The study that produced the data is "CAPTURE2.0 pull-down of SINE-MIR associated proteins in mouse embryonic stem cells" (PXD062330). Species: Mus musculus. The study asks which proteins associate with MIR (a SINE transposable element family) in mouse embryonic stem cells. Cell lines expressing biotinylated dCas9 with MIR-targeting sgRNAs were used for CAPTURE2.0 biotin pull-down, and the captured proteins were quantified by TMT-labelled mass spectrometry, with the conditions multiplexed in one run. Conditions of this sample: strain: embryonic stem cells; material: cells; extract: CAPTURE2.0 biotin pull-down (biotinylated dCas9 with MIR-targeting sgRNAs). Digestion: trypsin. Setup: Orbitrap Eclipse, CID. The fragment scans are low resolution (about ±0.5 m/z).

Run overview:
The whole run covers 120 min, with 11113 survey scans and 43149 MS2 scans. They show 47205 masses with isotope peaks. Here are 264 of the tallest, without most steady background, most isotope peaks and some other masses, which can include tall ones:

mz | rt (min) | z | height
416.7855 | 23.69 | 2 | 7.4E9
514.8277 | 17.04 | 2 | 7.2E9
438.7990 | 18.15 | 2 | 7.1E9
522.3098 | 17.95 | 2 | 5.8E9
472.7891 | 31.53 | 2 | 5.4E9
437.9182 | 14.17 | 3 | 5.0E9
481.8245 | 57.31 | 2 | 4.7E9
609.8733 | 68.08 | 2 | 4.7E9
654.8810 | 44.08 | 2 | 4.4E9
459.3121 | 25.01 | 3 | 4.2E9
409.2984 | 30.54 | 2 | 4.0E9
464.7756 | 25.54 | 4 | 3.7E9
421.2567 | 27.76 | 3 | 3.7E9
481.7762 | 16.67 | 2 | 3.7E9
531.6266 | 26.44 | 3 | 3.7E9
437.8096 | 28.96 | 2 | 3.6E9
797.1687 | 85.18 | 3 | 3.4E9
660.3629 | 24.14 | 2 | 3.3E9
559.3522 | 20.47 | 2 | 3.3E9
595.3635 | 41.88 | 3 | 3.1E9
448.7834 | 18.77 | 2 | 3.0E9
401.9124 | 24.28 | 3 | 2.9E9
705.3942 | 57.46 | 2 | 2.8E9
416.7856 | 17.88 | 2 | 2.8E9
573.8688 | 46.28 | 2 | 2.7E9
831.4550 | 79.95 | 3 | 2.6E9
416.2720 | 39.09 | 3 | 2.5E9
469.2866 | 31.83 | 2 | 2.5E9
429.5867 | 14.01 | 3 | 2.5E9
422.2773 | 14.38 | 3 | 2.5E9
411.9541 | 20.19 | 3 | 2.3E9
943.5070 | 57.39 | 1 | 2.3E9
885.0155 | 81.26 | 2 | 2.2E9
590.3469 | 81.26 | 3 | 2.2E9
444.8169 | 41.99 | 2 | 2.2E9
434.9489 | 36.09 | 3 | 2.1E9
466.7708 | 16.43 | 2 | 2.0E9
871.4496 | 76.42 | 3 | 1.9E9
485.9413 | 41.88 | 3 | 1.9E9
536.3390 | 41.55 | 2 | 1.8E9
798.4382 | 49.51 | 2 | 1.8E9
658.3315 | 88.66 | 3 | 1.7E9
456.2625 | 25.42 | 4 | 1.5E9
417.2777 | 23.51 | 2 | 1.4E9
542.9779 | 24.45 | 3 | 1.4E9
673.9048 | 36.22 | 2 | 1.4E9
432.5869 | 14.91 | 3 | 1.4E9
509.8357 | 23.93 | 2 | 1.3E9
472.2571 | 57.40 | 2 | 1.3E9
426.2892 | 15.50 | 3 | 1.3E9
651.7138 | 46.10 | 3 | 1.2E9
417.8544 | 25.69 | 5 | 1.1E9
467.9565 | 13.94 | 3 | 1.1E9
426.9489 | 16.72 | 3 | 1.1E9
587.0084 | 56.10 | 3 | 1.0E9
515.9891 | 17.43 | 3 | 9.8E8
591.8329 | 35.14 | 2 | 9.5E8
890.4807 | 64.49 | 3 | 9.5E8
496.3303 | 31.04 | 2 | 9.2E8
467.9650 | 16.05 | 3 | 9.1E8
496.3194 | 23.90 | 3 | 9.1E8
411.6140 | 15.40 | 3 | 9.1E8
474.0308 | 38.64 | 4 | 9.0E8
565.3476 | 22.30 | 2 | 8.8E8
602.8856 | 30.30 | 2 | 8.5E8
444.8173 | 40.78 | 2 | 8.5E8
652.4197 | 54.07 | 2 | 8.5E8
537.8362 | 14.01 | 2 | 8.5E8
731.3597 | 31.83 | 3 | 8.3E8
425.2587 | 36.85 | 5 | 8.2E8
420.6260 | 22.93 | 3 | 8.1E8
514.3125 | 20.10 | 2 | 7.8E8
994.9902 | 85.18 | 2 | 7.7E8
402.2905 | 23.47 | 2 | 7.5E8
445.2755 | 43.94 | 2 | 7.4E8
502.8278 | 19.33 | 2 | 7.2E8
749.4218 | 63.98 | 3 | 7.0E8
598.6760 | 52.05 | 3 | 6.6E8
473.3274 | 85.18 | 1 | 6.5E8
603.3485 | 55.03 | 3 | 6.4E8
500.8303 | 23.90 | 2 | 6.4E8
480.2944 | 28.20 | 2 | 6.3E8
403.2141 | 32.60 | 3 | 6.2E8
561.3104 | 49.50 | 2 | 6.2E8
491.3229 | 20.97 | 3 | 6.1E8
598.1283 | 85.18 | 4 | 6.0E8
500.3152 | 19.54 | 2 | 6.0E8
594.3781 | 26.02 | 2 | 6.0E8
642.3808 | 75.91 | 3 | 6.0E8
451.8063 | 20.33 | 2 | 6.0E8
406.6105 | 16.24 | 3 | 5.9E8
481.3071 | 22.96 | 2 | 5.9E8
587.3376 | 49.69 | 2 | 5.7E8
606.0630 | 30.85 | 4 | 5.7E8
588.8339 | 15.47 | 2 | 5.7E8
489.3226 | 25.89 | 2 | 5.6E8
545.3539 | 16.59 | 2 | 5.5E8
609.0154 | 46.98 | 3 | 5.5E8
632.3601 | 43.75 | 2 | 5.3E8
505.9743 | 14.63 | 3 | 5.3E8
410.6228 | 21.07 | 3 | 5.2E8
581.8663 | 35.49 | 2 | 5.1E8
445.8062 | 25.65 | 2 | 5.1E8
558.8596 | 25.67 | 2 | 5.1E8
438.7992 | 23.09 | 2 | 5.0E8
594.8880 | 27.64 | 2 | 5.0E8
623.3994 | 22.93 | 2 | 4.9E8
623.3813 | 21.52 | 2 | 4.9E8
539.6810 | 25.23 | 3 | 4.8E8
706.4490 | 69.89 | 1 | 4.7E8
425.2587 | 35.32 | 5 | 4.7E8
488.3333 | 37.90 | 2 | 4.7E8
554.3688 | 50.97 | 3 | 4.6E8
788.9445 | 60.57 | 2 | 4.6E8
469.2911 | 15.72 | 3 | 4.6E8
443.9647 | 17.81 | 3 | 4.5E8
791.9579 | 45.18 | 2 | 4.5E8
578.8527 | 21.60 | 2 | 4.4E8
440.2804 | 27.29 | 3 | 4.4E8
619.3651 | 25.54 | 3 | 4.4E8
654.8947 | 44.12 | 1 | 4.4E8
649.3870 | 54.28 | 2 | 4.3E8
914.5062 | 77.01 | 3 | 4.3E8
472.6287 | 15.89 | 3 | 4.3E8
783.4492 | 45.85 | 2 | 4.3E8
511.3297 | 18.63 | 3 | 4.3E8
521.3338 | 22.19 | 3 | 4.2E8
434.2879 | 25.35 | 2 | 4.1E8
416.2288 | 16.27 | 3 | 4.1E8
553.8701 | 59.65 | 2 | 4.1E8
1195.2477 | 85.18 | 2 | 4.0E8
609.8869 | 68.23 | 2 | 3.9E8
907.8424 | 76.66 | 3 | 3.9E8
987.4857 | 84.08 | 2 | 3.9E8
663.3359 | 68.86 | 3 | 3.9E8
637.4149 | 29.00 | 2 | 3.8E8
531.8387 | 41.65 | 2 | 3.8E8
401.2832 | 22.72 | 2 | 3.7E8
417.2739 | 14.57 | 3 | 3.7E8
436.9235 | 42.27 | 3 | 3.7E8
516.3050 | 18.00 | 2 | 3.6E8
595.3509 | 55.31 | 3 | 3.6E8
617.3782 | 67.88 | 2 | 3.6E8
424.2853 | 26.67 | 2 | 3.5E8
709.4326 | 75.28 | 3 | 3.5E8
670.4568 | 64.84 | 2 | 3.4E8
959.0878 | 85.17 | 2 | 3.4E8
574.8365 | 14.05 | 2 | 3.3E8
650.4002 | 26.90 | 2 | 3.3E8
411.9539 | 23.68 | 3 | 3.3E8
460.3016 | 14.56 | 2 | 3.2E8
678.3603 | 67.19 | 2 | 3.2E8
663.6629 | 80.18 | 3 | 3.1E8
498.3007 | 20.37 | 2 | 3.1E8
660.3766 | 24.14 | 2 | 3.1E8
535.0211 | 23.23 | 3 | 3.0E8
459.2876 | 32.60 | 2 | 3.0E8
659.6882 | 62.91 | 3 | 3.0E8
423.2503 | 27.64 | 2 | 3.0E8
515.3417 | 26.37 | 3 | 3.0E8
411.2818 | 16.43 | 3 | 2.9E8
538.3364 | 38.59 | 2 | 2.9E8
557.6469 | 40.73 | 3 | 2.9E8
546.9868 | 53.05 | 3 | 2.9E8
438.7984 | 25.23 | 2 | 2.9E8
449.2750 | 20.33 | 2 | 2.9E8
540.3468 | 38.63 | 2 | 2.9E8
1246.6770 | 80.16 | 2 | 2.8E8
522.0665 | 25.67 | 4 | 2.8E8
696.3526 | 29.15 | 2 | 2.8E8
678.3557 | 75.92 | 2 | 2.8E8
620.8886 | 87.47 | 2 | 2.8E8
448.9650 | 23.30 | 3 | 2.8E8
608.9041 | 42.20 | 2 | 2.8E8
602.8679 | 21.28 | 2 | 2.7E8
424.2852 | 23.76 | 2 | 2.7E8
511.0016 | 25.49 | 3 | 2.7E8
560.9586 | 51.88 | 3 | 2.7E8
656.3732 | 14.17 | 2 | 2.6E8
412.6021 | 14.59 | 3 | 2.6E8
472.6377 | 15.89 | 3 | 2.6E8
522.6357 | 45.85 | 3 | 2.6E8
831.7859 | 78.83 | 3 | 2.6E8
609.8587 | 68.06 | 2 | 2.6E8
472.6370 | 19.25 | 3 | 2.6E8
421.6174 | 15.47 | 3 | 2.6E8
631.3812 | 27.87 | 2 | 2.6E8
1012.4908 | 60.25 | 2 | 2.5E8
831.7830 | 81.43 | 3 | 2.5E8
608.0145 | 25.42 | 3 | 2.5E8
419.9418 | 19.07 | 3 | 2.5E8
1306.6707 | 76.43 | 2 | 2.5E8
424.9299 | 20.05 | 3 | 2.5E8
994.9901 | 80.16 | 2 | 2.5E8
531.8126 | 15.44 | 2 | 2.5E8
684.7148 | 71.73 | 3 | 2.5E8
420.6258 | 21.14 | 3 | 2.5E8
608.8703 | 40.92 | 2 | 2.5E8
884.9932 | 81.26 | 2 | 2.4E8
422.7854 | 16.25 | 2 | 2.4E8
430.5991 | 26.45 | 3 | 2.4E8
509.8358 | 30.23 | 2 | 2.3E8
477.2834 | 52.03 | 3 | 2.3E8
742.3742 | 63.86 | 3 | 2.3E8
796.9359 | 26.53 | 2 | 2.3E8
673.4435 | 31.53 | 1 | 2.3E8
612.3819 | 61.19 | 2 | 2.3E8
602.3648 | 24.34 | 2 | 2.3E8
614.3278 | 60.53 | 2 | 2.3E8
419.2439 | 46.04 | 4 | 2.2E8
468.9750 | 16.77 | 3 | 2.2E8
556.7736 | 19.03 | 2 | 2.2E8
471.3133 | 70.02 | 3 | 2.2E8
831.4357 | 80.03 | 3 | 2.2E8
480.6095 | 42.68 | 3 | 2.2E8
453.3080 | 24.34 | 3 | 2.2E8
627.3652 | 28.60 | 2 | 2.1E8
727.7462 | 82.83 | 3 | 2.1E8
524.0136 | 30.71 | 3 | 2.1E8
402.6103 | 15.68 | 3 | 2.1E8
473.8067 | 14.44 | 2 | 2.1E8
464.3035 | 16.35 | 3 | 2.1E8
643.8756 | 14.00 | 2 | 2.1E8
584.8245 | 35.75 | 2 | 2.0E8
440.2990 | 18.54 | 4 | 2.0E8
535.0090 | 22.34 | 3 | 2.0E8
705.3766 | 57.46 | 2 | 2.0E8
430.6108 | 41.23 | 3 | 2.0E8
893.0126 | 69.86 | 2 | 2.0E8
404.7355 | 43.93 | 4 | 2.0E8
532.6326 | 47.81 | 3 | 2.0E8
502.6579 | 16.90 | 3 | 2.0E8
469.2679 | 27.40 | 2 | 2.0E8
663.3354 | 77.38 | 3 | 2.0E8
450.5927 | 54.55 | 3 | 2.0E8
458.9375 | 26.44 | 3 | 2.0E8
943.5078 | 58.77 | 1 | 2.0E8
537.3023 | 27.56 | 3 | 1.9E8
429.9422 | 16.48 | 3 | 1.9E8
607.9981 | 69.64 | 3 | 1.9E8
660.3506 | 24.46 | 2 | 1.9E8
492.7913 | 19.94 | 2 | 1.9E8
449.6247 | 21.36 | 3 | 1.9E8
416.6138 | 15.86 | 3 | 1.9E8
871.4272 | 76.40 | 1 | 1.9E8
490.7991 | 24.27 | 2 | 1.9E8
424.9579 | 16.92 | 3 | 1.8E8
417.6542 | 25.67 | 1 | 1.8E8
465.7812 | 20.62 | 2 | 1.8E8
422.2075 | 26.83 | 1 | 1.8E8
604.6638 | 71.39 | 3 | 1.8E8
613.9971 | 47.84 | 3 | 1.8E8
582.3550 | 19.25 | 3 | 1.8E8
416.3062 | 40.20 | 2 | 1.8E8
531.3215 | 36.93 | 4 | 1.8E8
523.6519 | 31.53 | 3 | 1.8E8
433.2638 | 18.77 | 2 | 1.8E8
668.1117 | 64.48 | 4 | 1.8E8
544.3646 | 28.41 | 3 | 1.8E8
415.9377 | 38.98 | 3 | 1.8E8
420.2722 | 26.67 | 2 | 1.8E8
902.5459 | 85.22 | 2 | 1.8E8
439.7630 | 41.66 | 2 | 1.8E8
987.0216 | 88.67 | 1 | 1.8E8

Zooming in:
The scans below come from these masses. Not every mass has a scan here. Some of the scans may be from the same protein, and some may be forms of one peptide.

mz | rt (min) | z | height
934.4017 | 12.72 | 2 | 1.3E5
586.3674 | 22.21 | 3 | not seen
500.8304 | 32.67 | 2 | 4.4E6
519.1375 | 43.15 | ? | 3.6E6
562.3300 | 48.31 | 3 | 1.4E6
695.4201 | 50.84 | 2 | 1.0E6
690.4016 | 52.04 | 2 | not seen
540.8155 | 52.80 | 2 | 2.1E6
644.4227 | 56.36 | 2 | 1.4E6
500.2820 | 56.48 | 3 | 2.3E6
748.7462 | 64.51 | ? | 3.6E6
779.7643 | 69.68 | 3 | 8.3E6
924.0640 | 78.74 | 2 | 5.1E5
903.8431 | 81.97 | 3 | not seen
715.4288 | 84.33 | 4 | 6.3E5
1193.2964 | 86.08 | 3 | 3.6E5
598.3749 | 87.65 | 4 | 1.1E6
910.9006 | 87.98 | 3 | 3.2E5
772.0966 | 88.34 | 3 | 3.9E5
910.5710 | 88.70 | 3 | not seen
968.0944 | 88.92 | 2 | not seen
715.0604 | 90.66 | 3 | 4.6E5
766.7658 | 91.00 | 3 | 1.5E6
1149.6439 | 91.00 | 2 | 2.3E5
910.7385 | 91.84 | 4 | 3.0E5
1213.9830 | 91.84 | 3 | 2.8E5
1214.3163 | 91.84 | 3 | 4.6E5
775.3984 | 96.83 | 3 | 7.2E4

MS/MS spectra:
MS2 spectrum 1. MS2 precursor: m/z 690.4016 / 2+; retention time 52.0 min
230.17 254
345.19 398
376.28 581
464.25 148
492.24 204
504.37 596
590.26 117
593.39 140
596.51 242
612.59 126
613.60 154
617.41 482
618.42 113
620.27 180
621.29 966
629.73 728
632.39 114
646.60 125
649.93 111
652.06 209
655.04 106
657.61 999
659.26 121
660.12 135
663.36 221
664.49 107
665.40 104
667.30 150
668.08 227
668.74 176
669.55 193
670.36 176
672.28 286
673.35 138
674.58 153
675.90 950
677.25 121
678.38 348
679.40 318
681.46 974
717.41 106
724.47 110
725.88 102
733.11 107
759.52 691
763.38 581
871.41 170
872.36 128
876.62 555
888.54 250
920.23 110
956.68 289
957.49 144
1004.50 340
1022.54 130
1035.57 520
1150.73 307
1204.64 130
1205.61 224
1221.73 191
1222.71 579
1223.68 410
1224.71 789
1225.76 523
Peptide call: (tmt)-DFEAALQK(tmt) - high
Protein: ATPase family AAA domain-containing protein 2 (Atad2, Q8CDM1)
Marked peaks: 681.46 prec-H2O++; 621.29 b3+; 759.52 y5+; 504.37 y2+; 376.28 y1+; 763.38 b5+; 1035.57 y7+; 617.41 y3+; 345.19 b1+; 1004.50 b7+; 888.54 y6+; 492.24 b2+; 464.25 a2+; 593.39 a3+; 618.42 y3+ iso1

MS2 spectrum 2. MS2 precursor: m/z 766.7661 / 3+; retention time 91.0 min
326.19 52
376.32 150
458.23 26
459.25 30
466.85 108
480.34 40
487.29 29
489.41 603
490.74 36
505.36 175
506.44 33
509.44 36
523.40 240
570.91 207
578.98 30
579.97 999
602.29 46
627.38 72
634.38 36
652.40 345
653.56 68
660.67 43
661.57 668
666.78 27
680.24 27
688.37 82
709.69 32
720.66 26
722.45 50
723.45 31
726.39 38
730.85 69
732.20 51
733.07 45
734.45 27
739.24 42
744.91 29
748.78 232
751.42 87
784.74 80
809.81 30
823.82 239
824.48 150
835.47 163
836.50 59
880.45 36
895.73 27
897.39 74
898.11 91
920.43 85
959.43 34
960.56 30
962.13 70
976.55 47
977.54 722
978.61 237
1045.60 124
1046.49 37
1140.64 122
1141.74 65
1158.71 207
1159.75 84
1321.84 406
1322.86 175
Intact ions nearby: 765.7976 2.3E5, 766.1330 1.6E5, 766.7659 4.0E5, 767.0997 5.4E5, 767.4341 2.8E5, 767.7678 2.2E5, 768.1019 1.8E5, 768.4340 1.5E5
Peptide call: (tmt)-EMVVFPLLYPEVFEK(tmt) - high
Protein: ATPase family AAA domain-containing protein 2 (Atad2, Q8CDM1)
Marked peaks: 579.97 b8++; 977.54 y6+; 661.57 b9++; 489.41 y6++; 1321.84 b9+; 652.40 y3+; 523.40 b7++; 823.82 b12++; 978.61 y6+ iso1; 570.91 y7++ or b8-H2O++; 1158.71 b8+; 1322.86 b9+ iso1; 505.36 y2+; 835.47 b5+; 376.32 y1+; 1045.60 b7+; 1140.64 y7+; 466.85 b6++; 751.42 y4+; 1159.75 b8+ iso1; 688.37 b4+; 627.38 y8++; 653.56 y3+ iso1; 1141.74 y7+ iso1; 836.50 b5+ iso1; 1046.49 b7+ iso1; 880.45 y5+; 634.38 y3-H2O+; 506.44 y2+ iso1; 487.29 y2-H2O+; 734.45 y4-NH3+

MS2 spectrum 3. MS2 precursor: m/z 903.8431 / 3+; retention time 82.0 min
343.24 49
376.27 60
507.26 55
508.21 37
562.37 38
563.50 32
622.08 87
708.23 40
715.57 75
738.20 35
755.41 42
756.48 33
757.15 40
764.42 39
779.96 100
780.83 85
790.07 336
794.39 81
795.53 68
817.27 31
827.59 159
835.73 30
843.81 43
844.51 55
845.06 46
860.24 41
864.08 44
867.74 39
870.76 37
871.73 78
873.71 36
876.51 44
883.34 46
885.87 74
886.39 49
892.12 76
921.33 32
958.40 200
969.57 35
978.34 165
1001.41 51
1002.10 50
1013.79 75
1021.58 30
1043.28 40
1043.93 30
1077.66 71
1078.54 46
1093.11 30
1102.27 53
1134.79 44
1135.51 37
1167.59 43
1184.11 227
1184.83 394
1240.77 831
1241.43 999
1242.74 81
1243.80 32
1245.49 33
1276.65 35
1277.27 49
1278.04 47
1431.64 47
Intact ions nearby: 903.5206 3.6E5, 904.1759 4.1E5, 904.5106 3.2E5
Peptide call: (tmt)-NDEELNK(tmt)LLGGVTIAQGGVLPN - high
Protein: Histone H2AX (H2ax, P27661) (or a close relative)
Marked peaks: 1240.77 b20++; 1184.11 b19++ or y21++; 978.34 b14++; 1013.79 b15++; 1077.66 b16++; 343.24 y3+; 1134.79 b18++; 755.41 y8+; 969.57 y10+

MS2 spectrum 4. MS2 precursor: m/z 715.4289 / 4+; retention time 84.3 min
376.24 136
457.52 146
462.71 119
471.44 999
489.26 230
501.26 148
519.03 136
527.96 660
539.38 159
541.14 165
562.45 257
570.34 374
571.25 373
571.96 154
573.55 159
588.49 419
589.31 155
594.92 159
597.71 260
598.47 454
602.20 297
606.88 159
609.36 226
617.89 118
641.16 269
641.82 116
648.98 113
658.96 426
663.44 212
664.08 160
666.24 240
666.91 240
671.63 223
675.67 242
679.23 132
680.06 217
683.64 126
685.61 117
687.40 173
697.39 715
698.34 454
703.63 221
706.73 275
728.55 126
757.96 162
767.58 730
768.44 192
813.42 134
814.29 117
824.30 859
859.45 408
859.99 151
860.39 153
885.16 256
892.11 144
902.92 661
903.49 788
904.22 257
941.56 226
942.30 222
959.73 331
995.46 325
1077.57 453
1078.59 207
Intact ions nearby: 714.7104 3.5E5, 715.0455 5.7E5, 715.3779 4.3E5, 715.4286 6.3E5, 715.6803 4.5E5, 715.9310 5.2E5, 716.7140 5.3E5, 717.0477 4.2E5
Peptide call: (tmt)-AVTSPGQALSAIVK(tmt)PLLQNTVHR - high
Protein: ATPase family AAA domain-containing protein 2 (Atad2, Q8CDM1)
Marked peaks: 824.30 y12++; 903.49 y14++; 767.58 y11++; 1077.57 y9+; 588.49 b4+; 859.45 y13++; 570.34 b4-H2O+; 959.73 y15++; 995.46 y16++; 609.36 y5-NH3+; 941.56 b8+; 663.44 b12++; 1078.59 y9+ iso1; 606.88 b11++; 589.31 b4+ iso1; 501.26 b3+

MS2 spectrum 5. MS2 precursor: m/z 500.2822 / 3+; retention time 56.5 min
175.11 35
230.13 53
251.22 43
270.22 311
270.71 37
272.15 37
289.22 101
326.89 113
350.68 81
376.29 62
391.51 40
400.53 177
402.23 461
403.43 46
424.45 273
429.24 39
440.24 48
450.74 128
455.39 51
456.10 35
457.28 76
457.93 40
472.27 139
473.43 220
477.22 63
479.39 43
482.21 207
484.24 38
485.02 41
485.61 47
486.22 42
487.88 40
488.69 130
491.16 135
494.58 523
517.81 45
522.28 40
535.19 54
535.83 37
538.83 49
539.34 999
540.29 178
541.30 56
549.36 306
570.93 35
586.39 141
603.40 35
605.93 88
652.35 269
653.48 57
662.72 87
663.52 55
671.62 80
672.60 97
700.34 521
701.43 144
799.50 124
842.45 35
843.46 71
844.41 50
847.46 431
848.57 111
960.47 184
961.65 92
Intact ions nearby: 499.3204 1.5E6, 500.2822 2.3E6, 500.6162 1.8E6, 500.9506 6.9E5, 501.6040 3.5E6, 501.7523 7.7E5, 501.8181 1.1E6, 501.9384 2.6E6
Peptide call: (tmt)-ENLNFLHLNR - high
Protein: ATPase family AAA domain-containing protein 2 (Atad2, Q8CDM1)
Marked peaks: 539.34 y4+; 494.58 prec-H2O+++; 700.34 b4+; 402.23 y3+; 847.46 b5+; 270.22 y4++; 549.36 b7++; 424.45 b5++; 652.35 y5+; 960.47 b6+; 540.29 y4+ iso1; 400.53 y6++; 701.43 b4+ iso1; 586.39 b3+; 799.50 y6+; 326.89 y5++; 848.57 b5+ iso1; 289.22 y2+; 961.65 b6+ iso1; 605.93 b8++; 662.72 b9++; 350.68 b4++; 457.28 y7++; 653.48 y5+ iso1; 403.43 y3+ iso1; 522.28 y4-NH3+; 272.15 y2-NH3+; 570.93 y9++; 175.11 y1+

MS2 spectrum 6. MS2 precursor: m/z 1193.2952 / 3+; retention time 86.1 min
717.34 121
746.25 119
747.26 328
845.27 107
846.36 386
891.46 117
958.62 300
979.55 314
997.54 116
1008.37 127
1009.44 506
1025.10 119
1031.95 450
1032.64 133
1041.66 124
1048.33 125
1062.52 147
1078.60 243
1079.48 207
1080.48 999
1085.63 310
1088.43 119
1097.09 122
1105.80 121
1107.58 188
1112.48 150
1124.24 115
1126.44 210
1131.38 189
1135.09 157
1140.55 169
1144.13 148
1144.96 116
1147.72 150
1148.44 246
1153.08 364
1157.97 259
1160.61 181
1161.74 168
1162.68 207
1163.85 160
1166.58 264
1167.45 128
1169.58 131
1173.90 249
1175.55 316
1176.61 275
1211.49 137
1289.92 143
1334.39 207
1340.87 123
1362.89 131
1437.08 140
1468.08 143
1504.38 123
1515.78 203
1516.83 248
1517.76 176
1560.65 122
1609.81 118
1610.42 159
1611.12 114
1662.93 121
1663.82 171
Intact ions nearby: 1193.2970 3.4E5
Peptide call: none found

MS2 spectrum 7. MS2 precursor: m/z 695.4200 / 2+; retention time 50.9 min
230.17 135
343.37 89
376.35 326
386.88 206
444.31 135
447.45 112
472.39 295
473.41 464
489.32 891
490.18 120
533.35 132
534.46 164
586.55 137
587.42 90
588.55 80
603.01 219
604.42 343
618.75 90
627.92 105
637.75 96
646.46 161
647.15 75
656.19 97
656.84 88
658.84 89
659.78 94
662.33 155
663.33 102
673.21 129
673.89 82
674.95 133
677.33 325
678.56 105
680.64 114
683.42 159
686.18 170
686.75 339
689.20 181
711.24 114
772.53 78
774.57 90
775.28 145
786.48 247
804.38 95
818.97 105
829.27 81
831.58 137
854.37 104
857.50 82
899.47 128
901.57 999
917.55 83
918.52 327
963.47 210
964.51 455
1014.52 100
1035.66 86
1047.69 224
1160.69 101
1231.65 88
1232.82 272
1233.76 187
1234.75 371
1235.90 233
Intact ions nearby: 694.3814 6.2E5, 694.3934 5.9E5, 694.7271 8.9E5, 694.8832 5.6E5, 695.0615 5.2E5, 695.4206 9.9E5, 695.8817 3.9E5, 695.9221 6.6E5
Peptide call: (tmt)-LESNIDLK(tmt) - high
Protein: ATPase family AAA domain-containing protein 2 (Atad2, Q8CDM1)
Marked peaks: 901.57 b6+; 489.32 y2+; 604.42 y3+; 686.75 prec-H2O++; 918.52 y6+; 376.35 y1+; 472.39 b2+; 786.48 b5+; 1047.69 y7+; 831.58 y5+; 444.31 a2+; 490.18 y2+ iso1; 1014.52 b7+; 343.37 b1+

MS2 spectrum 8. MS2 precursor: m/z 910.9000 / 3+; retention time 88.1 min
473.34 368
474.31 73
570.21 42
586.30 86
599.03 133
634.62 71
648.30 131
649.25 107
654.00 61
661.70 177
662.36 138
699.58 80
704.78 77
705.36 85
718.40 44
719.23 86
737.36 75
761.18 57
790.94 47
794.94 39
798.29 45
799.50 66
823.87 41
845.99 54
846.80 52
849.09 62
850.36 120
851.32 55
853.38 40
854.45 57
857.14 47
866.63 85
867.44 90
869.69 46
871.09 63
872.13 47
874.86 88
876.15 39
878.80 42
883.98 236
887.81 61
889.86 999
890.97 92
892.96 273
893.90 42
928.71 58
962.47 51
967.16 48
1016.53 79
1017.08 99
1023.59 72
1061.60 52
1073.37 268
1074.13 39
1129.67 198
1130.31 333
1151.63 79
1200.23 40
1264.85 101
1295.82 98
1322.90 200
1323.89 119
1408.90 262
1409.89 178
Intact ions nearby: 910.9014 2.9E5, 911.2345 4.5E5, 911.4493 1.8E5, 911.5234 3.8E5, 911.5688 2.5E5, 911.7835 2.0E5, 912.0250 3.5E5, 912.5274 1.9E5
Peptide call: (tmt)-LLGGVTIAQGGVLPN(deam)IQAVLLPK(tmt) - medium
Protein: Histone H2AX (H2ax, P27661) (or a close relative), if the peptide is right
Marked peaks: 473.34 y2+; 1073.37 b20++; 1408.90 b13+; 1322.90 y10+; 1409.89 b13+ iso1; 599.03 b11++; 648.30 b12++; 1323.89 y10+ iso1; 1017.08 b19++; 1295.82 b12+; 867.44 b16++; 586.30 y3+; 705.36 b13++; 866.63 b7-NH3+; 699.58 y4+; 474.31 y2+ iso1; 967.16 b18++; 869.69 y6+; 718.40 y11++

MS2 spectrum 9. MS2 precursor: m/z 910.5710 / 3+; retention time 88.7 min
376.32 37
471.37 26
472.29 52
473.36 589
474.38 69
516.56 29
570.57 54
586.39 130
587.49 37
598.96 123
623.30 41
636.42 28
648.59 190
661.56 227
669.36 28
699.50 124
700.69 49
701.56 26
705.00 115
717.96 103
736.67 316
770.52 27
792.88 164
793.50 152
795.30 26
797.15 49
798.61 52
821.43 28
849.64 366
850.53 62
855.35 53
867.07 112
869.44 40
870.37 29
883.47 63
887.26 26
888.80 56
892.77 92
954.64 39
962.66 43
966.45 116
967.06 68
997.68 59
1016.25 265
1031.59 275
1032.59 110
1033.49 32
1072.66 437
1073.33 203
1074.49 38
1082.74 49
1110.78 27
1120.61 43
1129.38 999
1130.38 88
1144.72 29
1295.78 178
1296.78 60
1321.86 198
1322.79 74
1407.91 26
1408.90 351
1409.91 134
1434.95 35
Peptide call: (tmt)-LLGGVTIAQGGVLPNIQAVLLPK(tmt) - high
Protein: Histone H2AX (H2ax, P27661) (or a close relative)
Marked peaks: 1129.38 b21++; 473.36 y2+; 1072.66 b20++; 1408.90 b13+; 1031.59 y18++; 1016.25 b19++; 661.56 y10++; 1321.86 y10+; 648.59 b12++; 1295.78 b12+; 1409.91 b13+ iso1; 586.39 y3+; 699.50 y4+; 598.96 b11++; 966.45 b18++; 705.00 b13++; 867.07 b16++; 717.96 y11++; 1322.79 y10+ iso1; 474.38 y2+ iso1; 883.47 b7+; 1296.78 b12+ iso1; 997.68 y7+; 888.80 y15++; 798.61 y5+; 1082.74 b9+; 700.69 y4+ iso1; 954.64 b8+; 587.49 y3+ iso1; 376.32 y1+; 1434.95 y11+; 669.36 b5+; 770.52 b6+; 1110.78 y8+

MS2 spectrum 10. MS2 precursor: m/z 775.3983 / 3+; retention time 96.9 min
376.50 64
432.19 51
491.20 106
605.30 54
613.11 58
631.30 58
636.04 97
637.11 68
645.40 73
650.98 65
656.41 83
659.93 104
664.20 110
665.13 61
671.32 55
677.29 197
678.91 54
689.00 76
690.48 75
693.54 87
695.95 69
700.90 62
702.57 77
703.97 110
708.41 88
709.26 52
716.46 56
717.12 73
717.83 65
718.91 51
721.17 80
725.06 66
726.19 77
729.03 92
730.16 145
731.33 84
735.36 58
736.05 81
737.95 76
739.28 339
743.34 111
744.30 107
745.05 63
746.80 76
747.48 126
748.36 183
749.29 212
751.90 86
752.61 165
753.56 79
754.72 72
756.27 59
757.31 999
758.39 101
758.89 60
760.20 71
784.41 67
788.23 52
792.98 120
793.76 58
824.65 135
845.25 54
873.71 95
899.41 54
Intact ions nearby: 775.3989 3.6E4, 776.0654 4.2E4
Peptide call: (ac)-MEEFGISPGQLVAVFWDK(tmt) - high
Protein: Anamorsin (Ciapin1, Q8WTY4)
Marked peaks: 749.29 b6+; 677.29 y3+; 824.65 b15++; 491.20 y2+; 636.04 b5+; 873.71 y14++; 432.19 b3+

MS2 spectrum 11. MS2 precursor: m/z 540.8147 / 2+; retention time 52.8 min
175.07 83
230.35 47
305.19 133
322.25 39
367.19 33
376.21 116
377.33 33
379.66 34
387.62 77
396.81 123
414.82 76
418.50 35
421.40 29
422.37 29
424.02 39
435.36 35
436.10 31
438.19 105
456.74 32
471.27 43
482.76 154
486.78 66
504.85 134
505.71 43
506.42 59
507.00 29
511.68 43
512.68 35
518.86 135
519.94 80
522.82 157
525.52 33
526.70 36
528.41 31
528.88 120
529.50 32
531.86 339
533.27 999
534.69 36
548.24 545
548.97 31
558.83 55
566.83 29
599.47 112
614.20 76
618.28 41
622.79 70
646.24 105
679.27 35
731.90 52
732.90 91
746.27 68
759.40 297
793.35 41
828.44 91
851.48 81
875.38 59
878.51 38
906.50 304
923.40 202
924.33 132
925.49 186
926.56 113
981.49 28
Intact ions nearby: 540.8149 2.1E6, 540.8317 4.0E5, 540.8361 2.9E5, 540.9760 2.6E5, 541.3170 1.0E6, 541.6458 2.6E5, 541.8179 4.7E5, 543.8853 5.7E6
Peptide call: (tmt)-STDLLFR - fairly high
Protein: Histone H3-like centromeric protein A (Cenpa, O35216)
Marked peaks: 533.27 b3+; 548.24 y4+; 531.86 prec-H2O++; 906.50 b6+; 759.40 b5+; 305.19 y2-NH3+; 646.24 b4+; 175.07 y1+; 618.28 a4+; 322.25 y2+; 878.51 a6+; 435.36 y3+

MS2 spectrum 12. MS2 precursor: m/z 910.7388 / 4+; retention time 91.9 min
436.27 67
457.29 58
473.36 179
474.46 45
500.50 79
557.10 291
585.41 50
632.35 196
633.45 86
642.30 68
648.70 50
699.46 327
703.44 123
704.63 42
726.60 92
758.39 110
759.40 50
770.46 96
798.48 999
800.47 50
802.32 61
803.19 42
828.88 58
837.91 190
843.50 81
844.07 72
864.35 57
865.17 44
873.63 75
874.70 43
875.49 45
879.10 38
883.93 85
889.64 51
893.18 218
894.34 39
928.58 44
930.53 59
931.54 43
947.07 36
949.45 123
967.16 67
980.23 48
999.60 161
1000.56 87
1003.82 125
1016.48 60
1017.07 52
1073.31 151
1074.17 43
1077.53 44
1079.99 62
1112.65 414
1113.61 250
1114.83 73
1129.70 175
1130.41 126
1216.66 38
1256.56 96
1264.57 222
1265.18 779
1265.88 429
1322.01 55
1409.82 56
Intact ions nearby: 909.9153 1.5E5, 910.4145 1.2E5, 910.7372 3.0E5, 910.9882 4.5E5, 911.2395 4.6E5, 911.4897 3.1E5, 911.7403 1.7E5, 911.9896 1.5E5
Peptide call: (tmt)-LAEGTGLQIPPAAQQALQMSGSLAFGAVADLQTR - fairly high
Protein: a variant or close relative of RNA-binding protein 39 (Rbm39, Q8VH51)
Marked peaks: 1112.65 b9+; 1113.61 b9+ iso1; 1264.57 y25++; 632.35 y5+; 999.60 b8+; 703.44 y6+; 758.39 b6+; 1000.56 b8+ iso1; 633.45 y5+ iso1; 843.50 a7+; 873.63 y8+; 802.32 y7+; 930.53 y9+; 759.40 b6+ iso1; 1077.53 y10+; 931.54 y9+ iso1; 874.70 y8+ iso1; 704.63 y6+ iso1

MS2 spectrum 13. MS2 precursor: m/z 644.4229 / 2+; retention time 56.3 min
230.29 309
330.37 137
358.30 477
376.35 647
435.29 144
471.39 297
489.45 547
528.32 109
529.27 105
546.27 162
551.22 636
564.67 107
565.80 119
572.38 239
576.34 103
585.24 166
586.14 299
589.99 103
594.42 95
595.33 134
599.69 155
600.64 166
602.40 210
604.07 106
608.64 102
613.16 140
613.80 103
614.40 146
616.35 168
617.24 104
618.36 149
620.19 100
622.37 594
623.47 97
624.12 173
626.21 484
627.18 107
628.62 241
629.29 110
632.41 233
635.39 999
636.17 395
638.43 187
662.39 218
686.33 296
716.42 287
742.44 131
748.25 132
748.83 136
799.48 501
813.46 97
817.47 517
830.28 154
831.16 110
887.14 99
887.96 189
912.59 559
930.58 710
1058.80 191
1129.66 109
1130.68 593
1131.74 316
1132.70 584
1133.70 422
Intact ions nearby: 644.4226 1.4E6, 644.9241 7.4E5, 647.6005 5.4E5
Peptide call: (tmt)-QLTNILK(tmt) - high
Protein: ATPase family AAA domain-containing protein 2 (Atad2, Q8CDM1)
Marked peaks: 635.39 prec-H2O++; 930.58 y6+; 376.35 y1+; 912.59 b6+; 489.45 y2+; 817.47 y5+; 799.48 b5+; 358.30 b1+; 471.39 b2+ or y2-H2O+; 686.33 b4+; 716.42 y4+; 572.38 b3+; 602.40 y3+; 330.37 a1+

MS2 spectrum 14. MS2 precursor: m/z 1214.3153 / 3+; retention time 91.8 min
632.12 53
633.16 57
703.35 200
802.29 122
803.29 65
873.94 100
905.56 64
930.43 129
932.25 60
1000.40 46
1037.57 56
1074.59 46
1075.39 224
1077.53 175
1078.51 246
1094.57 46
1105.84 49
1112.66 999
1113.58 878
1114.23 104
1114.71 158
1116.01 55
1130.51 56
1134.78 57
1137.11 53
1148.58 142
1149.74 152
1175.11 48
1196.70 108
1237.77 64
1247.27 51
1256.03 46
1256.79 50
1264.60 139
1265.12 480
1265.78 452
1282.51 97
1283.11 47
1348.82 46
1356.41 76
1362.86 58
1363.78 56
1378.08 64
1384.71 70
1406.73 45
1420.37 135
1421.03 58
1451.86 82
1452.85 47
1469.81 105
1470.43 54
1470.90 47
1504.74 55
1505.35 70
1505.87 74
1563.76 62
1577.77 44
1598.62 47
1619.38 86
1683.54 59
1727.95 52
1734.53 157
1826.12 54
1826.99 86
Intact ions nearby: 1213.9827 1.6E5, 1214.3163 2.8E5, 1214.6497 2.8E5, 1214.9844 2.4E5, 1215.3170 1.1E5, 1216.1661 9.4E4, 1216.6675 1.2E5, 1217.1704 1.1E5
Peptide call: (tmt)-LAEGTGLQ(deam)IPPAAQQALQMSGSLAFGAVADLQTR - very low or (tmt)-LAEGTGLQIPPAAQ(deam)QALQMSGSLAFGAVADLQTR - very low or (tmt)-LAEGTGLQIPPAAQQ(deam)ALQMSGSLAFGAVADLQTR - very low or (tmt)-LAEGTGLQIPPAAQQALQMSGSLAFGAVADLQTR with an M+1 precursor - very low
Protein: a variant or close relative of RNA-binding protein 39 (Rbm39, Q8VH51), if the peptide is right
Marked peaks for the leading candidate: 1265.12 y25++; 1075.39 b19++; 703.35 y6+; 1077.53 y10+; 1148.58 y11+; 1420.37 b27++; 930.43 y9+; 802.29 y7+; 1469.81 b28++; 1282.51 b24++; 1619.38 b31++; 1356.41 b25++; 1384.71 b26++; 1505.35 b29++; 803.29 y7+ iso1; 1683.54 b32++; 1130.51 y11-H2O+; 1247.27 b23++; 1348.82 y13+; 1577.77 b14+

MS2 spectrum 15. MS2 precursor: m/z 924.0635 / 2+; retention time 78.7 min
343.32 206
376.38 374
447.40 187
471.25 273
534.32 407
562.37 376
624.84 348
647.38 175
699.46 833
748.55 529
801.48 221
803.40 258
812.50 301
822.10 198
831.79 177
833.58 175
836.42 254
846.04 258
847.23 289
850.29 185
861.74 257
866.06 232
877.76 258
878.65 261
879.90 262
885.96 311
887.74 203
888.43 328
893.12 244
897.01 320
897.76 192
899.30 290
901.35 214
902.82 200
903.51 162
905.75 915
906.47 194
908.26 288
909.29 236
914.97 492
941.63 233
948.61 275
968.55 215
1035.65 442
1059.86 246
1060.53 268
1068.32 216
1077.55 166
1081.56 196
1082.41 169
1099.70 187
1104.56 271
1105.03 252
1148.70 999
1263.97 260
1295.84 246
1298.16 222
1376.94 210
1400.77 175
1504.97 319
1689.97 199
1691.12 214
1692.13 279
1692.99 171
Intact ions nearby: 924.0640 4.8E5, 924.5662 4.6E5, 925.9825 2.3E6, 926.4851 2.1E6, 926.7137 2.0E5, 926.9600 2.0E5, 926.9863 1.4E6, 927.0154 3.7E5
Peptide call: (tmt)-LQLDLSSITISAK(tmt) - high
Protein: ATPase family AAA domain-containing protein 2 (Atad2, Q8CDM1)
Marked peaks: 1148.70 y9+; 699.46 b4+; 748.55 y5+; 914.97 prec-H2O++; 1035.65 y8+; 534.32 y3+; 376.38 y1+; 1504.97 y12+; 812.50 b5+; 948.61 y7+; 471.25 b2+; 1295.84 b10-H2O+; 968.55 b7-H2O+; 1376.94 y11+; 343.32 b1+; 447.40 y2+; 1099.70 b8+; 1400.77 b11+; 647.38 y4+

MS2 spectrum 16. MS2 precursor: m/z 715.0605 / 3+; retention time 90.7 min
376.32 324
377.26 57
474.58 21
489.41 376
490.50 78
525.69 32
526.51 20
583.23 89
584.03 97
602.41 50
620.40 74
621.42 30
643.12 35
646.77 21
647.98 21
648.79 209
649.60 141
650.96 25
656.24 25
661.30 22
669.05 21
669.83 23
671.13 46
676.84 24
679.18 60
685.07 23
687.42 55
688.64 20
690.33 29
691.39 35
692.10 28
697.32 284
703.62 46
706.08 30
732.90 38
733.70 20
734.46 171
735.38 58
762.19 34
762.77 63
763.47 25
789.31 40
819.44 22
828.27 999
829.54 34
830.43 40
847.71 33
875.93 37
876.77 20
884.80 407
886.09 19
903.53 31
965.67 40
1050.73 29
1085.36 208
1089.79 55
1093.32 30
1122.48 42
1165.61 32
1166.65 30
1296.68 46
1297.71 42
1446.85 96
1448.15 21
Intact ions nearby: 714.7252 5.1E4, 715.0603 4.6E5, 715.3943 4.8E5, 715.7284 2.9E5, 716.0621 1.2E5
Peptide call: (tmt)-VFDVVNFDMINMLK(tmt) - high
Protein: Peptidylprolyl isomerase domain and WD repeat-containing protein 1 (Ppwd1, Q8CEC6)
Marked peaks: 828.27 b12++; 884.80 b13++; 489.41 y2+; 376.32 y1+; 648.79 b9++; 734.46 y4+; 583.23 b8++; 490.50 y2+ iso1; 620.40 y3+; 735.38 y4+ iso1; 377.26 y1+ iso1; 602.41 y3-H2O+; 1296.68 b9+; 1297.71 b9+ iso1; 829.54 y5-H2O+; 1165.61 b8+; 903.53 b6+; 1166.65 b8+ iso1; 621.42 y3+ iso1; 690.33 b4+; 1050.73 b7+

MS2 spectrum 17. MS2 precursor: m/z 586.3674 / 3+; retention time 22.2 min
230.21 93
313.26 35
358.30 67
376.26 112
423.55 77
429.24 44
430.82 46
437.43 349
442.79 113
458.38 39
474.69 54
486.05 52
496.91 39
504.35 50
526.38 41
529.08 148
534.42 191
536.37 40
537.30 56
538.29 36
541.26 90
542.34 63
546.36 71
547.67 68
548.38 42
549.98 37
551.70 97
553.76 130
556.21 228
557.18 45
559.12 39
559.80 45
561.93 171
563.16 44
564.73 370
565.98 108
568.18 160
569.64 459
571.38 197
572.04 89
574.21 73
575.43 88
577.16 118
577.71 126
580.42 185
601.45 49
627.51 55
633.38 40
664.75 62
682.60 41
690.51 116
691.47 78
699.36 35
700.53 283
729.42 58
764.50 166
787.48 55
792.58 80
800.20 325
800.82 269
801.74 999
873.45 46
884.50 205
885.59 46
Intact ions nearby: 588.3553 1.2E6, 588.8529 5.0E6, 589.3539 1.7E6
Peptide call: (tmt)-QASK(tmt)PPVSQK(tmt) - high
Protein: ATPase family AAA domain-containing protein 2 (Atad2, Q8CDM1)
Marked peaks: 437.43 b4++; 700.53 y9++; 884.50 y6+; 534.42 b6++; 580.42 prec-H2O+++; 690.51 y4+; 442.79 y6++; 376.26 y1+; 787.48 y5+; 627.51 b8++; 504.35 y2+; 873.45 b4+; 885.59 y6+ iso1; 429.24 b2+

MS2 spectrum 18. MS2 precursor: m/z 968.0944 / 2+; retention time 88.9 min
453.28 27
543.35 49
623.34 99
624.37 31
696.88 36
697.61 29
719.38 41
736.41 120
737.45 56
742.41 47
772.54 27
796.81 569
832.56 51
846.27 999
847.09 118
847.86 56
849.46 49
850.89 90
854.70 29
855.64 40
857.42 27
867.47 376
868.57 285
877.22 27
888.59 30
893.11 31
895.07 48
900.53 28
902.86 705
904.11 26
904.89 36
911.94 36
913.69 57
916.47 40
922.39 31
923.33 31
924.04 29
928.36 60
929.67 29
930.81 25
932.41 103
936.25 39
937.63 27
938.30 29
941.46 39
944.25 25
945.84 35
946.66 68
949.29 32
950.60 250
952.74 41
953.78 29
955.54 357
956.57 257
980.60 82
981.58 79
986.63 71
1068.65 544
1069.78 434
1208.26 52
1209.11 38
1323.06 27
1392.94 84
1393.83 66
Peptide call: (tmt)-VTIAQGGVLPNIQAVLL - medium
Protein: Histone H2AX (H2ax, P27661) (or a close relative), if the peptide is right
Marked peaks: 1068.65 b9+; 1069.78 b9+ iso1; 867.47 y8+; 955.54 b8+; 956.57 b8+ iso1; 1392.94 y14+ or b12+; 980.60 y9+; 849.46 y8-H2O+; 742.41 b5+; 937.63 b8-H2O+

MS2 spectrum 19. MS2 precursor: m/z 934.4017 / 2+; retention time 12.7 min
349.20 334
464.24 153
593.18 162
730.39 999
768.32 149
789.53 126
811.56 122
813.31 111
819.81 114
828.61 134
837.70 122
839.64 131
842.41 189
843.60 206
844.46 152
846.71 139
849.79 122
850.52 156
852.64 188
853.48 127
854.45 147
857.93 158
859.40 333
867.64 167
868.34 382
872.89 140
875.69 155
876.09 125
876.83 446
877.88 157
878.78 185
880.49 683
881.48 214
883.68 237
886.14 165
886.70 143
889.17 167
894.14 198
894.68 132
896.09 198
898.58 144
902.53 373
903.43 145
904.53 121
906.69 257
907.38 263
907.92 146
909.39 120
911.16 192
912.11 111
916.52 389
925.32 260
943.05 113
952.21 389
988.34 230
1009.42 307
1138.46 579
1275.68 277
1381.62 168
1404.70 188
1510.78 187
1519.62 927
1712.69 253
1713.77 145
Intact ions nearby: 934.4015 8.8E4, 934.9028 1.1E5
Peptide call: (tmt)-QEQDEEGTEEDSSR - high
Protein: Partitioning defective 3 homolog (Pard3, Q99NH2)
Marked peaks: 730.39 b4+; 1519.62 b11+; 880.49 y8+; 1138.46 y10+; 349.20 y3+; 859.40 b5+; 1009.42 y9+; 1275.68 b9+; 925.32 prec-H2O++; 988.34 b6+; 881.48 y8+ iso1; 842.41 b5-NH3+; 1404.70 b10+; 1381.62 y12+; 593.18 y5+; 464.24 y4+

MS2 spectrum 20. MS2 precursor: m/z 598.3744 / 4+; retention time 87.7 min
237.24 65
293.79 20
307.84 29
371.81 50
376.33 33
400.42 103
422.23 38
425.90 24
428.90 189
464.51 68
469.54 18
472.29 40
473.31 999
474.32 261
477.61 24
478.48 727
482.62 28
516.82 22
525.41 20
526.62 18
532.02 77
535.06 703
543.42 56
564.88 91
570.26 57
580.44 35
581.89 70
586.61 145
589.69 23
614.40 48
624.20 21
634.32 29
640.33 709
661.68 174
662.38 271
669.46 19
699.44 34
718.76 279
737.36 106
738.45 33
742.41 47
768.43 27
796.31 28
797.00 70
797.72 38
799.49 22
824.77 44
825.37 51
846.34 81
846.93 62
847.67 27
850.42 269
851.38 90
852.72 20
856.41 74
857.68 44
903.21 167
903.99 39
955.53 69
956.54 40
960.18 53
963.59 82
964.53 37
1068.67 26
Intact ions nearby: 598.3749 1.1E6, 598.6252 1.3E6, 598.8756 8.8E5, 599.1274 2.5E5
Compared with scan 9, this peptide measures about 339.22 Da lighter. Recurring here: scan 9's y1+, y2+, y3+ and y4+. Moved by the same mass, divided by the ion's charge: scan 9's b11++ to 428.90 (b7++ here), b12++ to 478.48 (b8++ here), b13++ to 535.06 (b9++ here), b19++ to 846.34 (b15++ here), b20++ to 903.21 (b16++ here).
Peptide call: (tmt)-VTIAQGGVLPNIQ(deam)AVLLPK(tmt) - low or (tmt)-VTIAQGGVLPN(deam)IQAVLLPK(tmt) - very low
Same sequence; the site is what is uncertain.
Protein: Histone H2AX (H2ax, P27661) (or a close relative)
Marked peaks for the leading candidate: 473.31 y2+; 478.48 b8++; 640.33 b11++; 535.06 b9++; 718.76 y11++; 662.38 y10++; 474.32 y2+ iso1; 428.90 b7++; 903.21 b16++; 586.61 y3+; 846.34 b15++; 856.41 b7+; 955.53 b8+; 543.42 b3+; 614.40 b4+; 742.41 b5+; 956.54 b8+ iso1; 699.44 y4+; 376.33 y1+; 1068.67 b9+; 799.49 b6+

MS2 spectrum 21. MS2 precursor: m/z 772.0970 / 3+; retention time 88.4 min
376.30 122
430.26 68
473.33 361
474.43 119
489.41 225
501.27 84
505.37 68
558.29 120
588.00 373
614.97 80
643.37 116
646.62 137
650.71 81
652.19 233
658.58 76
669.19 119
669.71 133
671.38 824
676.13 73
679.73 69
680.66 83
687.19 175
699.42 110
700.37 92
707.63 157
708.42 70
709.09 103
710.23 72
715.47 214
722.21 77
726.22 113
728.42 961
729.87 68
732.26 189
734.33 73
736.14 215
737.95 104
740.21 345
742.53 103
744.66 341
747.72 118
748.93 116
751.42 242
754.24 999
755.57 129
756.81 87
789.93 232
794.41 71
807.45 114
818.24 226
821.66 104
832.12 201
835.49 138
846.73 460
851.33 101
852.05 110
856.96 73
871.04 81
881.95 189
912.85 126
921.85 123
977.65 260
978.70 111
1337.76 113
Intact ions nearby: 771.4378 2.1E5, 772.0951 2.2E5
Compared with scan 2, this peptide measures about 15.99 Da heavier. Shared peaks include scan 2's y1+, y2+, y3+, y4+, y6+ and y6++. Shifted by that mass, divided by the ion's charge: scan 2's b5+ to 851.33, b8++ to 588.00, b9+ to 1337.76, b9++ to 669.71, b12++ to 832.12.
Peptide call: (tmt)-EM(ox)VVFPLLYPEVFEK(tmt) - fairly high
Protein: ATPase family AAA domain-containing protein 2 (Atad2, Q8CDM1)
Marked peaks: 588.00 b8++; 977.65 y6+; 751.42 y4+; 652.19 y3+; 489.41 y6++; 832.12 b12++; 732.26 y10++; 669.71 b9++; 376.30 y1+; 1337.76 b9+; 709.09 b10-H2O++; 851.33 b5+; 734.33 y4-NH3+; 505.37 y2+

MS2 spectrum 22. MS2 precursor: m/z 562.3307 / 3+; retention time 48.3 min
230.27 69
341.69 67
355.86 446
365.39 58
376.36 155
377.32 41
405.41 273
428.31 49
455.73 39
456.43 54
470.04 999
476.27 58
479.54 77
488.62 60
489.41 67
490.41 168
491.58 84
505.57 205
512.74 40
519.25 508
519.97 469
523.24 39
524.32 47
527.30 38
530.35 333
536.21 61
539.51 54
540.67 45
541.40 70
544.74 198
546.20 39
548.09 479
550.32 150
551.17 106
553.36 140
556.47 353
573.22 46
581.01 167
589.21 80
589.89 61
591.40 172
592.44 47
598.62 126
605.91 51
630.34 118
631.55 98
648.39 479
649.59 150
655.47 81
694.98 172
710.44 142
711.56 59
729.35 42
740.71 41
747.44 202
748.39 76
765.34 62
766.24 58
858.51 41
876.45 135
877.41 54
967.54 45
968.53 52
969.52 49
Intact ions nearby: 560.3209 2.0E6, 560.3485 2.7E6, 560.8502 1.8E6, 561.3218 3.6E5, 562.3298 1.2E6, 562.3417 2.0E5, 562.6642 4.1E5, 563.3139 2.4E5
Peptide call: (tmt)-VFPHVEVGTNK(tmt) - high
Protein: ATPase family AAA domain-containing protein 2 (Atad2, Q8CDM1)
Marked peaks: 470.04 b6++; 519.25 b7++; 548.09 b8++; 648.39 y4+; 355.86 b4++; 556.47 prec-H2O+++; 405.41 b5++; 747.44 y5+; 591.40 y3+; 490.41 y2+; 376.36 y1+; 649.59 y4+ iso1; 710.44 b4+; 876.45 y6+; 598.62 b9++; 630.34 y4-H2O+; 655.47 b10++; 748.39 y5+ iso1; 711.56 b4+ iso1; 476.27 b2+; 877.41 y6+ iso1; 592.44 y3+ iso1; 377.32 y1+ iso1; 858.51 y6-H2O+

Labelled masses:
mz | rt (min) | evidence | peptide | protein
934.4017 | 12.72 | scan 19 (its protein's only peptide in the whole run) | (tmt)-QEQDEEGTEEDSSR | Pard3 (rests on one peptide)
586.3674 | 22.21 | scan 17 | (tmt)-QASK(tmt)PPVSQK(tmt) | Atad2
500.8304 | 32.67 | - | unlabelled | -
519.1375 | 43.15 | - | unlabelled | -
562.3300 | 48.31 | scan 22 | (tmt)-VFPHVEVGTNK(tmt) | Atad2
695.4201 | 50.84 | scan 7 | (tmt)-LESNIDLK(tmt) | Atad2
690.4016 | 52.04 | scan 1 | (tmt)-DFEAALQK(tmt) | Atad2
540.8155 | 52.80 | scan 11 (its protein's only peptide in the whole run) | (tmt)-STDLLFR | Cenpa (rests on one peptide)
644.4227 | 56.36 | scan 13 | (tmt)-QLTNILK(tmt) | Atad2
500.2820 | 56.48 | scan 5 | (tmt)-ENLNFLHLNR | Atad2
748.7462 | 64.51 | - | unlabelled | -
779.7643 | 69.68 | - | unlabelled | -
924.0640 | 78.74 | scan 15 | (tmt)-LQLDLSSITISAK(tmt) | Atad2
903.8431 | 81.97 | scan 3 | (tmt)-NDEELNK(tmt)LLGGVTIAQGGVLPN | H2ax (or a close relative)
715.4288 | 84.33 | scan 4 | (tmt)-AVTSPGQALSAIVK(tmt)PLLQNTVHR | Atad2
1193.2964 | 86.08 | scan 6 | unlabelled | -
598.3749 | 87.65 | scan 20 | (tmt)-VTIAQGGVLPNIQ(deam)AVLLPK(tmt) (site uncertain) | H2ax (or a close relative)
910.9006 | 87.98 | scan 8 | (tmt)-LLGGVTIAQGGVLPN(deam)IQAVLLPK(tmt) (uncertain) | H2ax (or a close relative), if the peptide is right
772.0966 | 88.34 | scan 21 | (tmt)-EM(ox)VVFPLLYPEVFEK(tmt) | Atad2
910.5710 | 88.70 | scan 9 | (tmt)-LLGGVTIAQGGVLPNIQAVLLPK(tmt) | H2ax (or a close relative)
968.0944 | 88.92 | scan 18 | (tmt)-VTIAQGGVLPNIQAVLL (uncertain) | H2ax (or a close relative), if the peptide is right
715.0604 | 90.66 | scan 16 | (tmt)-VFDVVNFDMINMLK(tmt) | Ppwd1
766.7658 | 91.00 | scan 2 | (tmt)-EMVVFPLLYPEVFEK(tmt) | Atad2
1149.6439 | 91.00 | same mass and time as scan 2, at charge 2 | (tmt)-EMVVFPLLYPEVFEK(tmt) | Atad2
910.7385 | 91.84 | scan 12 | (tmt)-LAEGTGLQIPPAAQQALQMSGSLAFGAVADLQTR | a variant or close relative of Rbm39
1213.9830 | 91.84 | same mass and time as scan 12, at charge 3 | (tmt)-LAEGTGLQIPPAAQQALQMSGSLAFGAVADLQTR | a variant or close relative of Rbm39
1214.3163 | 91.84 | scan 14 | (tmt)-LAEGTGLQ(deam)IPPAAQQALQMSGSLAFGAVADLQTR (only a guess) | a variant or close relative of Rbm39, if the peptide is right
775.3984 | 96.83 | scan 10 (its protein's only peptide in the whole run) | (ac)-MEEFGISPGQLVAVFWDK(tmt) | Ciapin1 (rests on one peptide)

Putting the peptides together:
- Scans 1, 2, 4, 5, 7, 13, 15, 17, 21 and 22: 9 peptides of ATPase family AAA domain-containing protein 2 (Atad2, Q8CDM1). These scans cover residues 95-109, 320-340, 348-370, 378-388, 422-431, 589-598, 881-888 and 981-987 of its 1040 residues.
- Scans 3, 9 and 20: 3 peptides of Histone H2AX (H2ax, P27661). These scans cover residues 90-119 of its 143 residues. Each could also come from a close relative. Scans 8 and 18 may belong here too.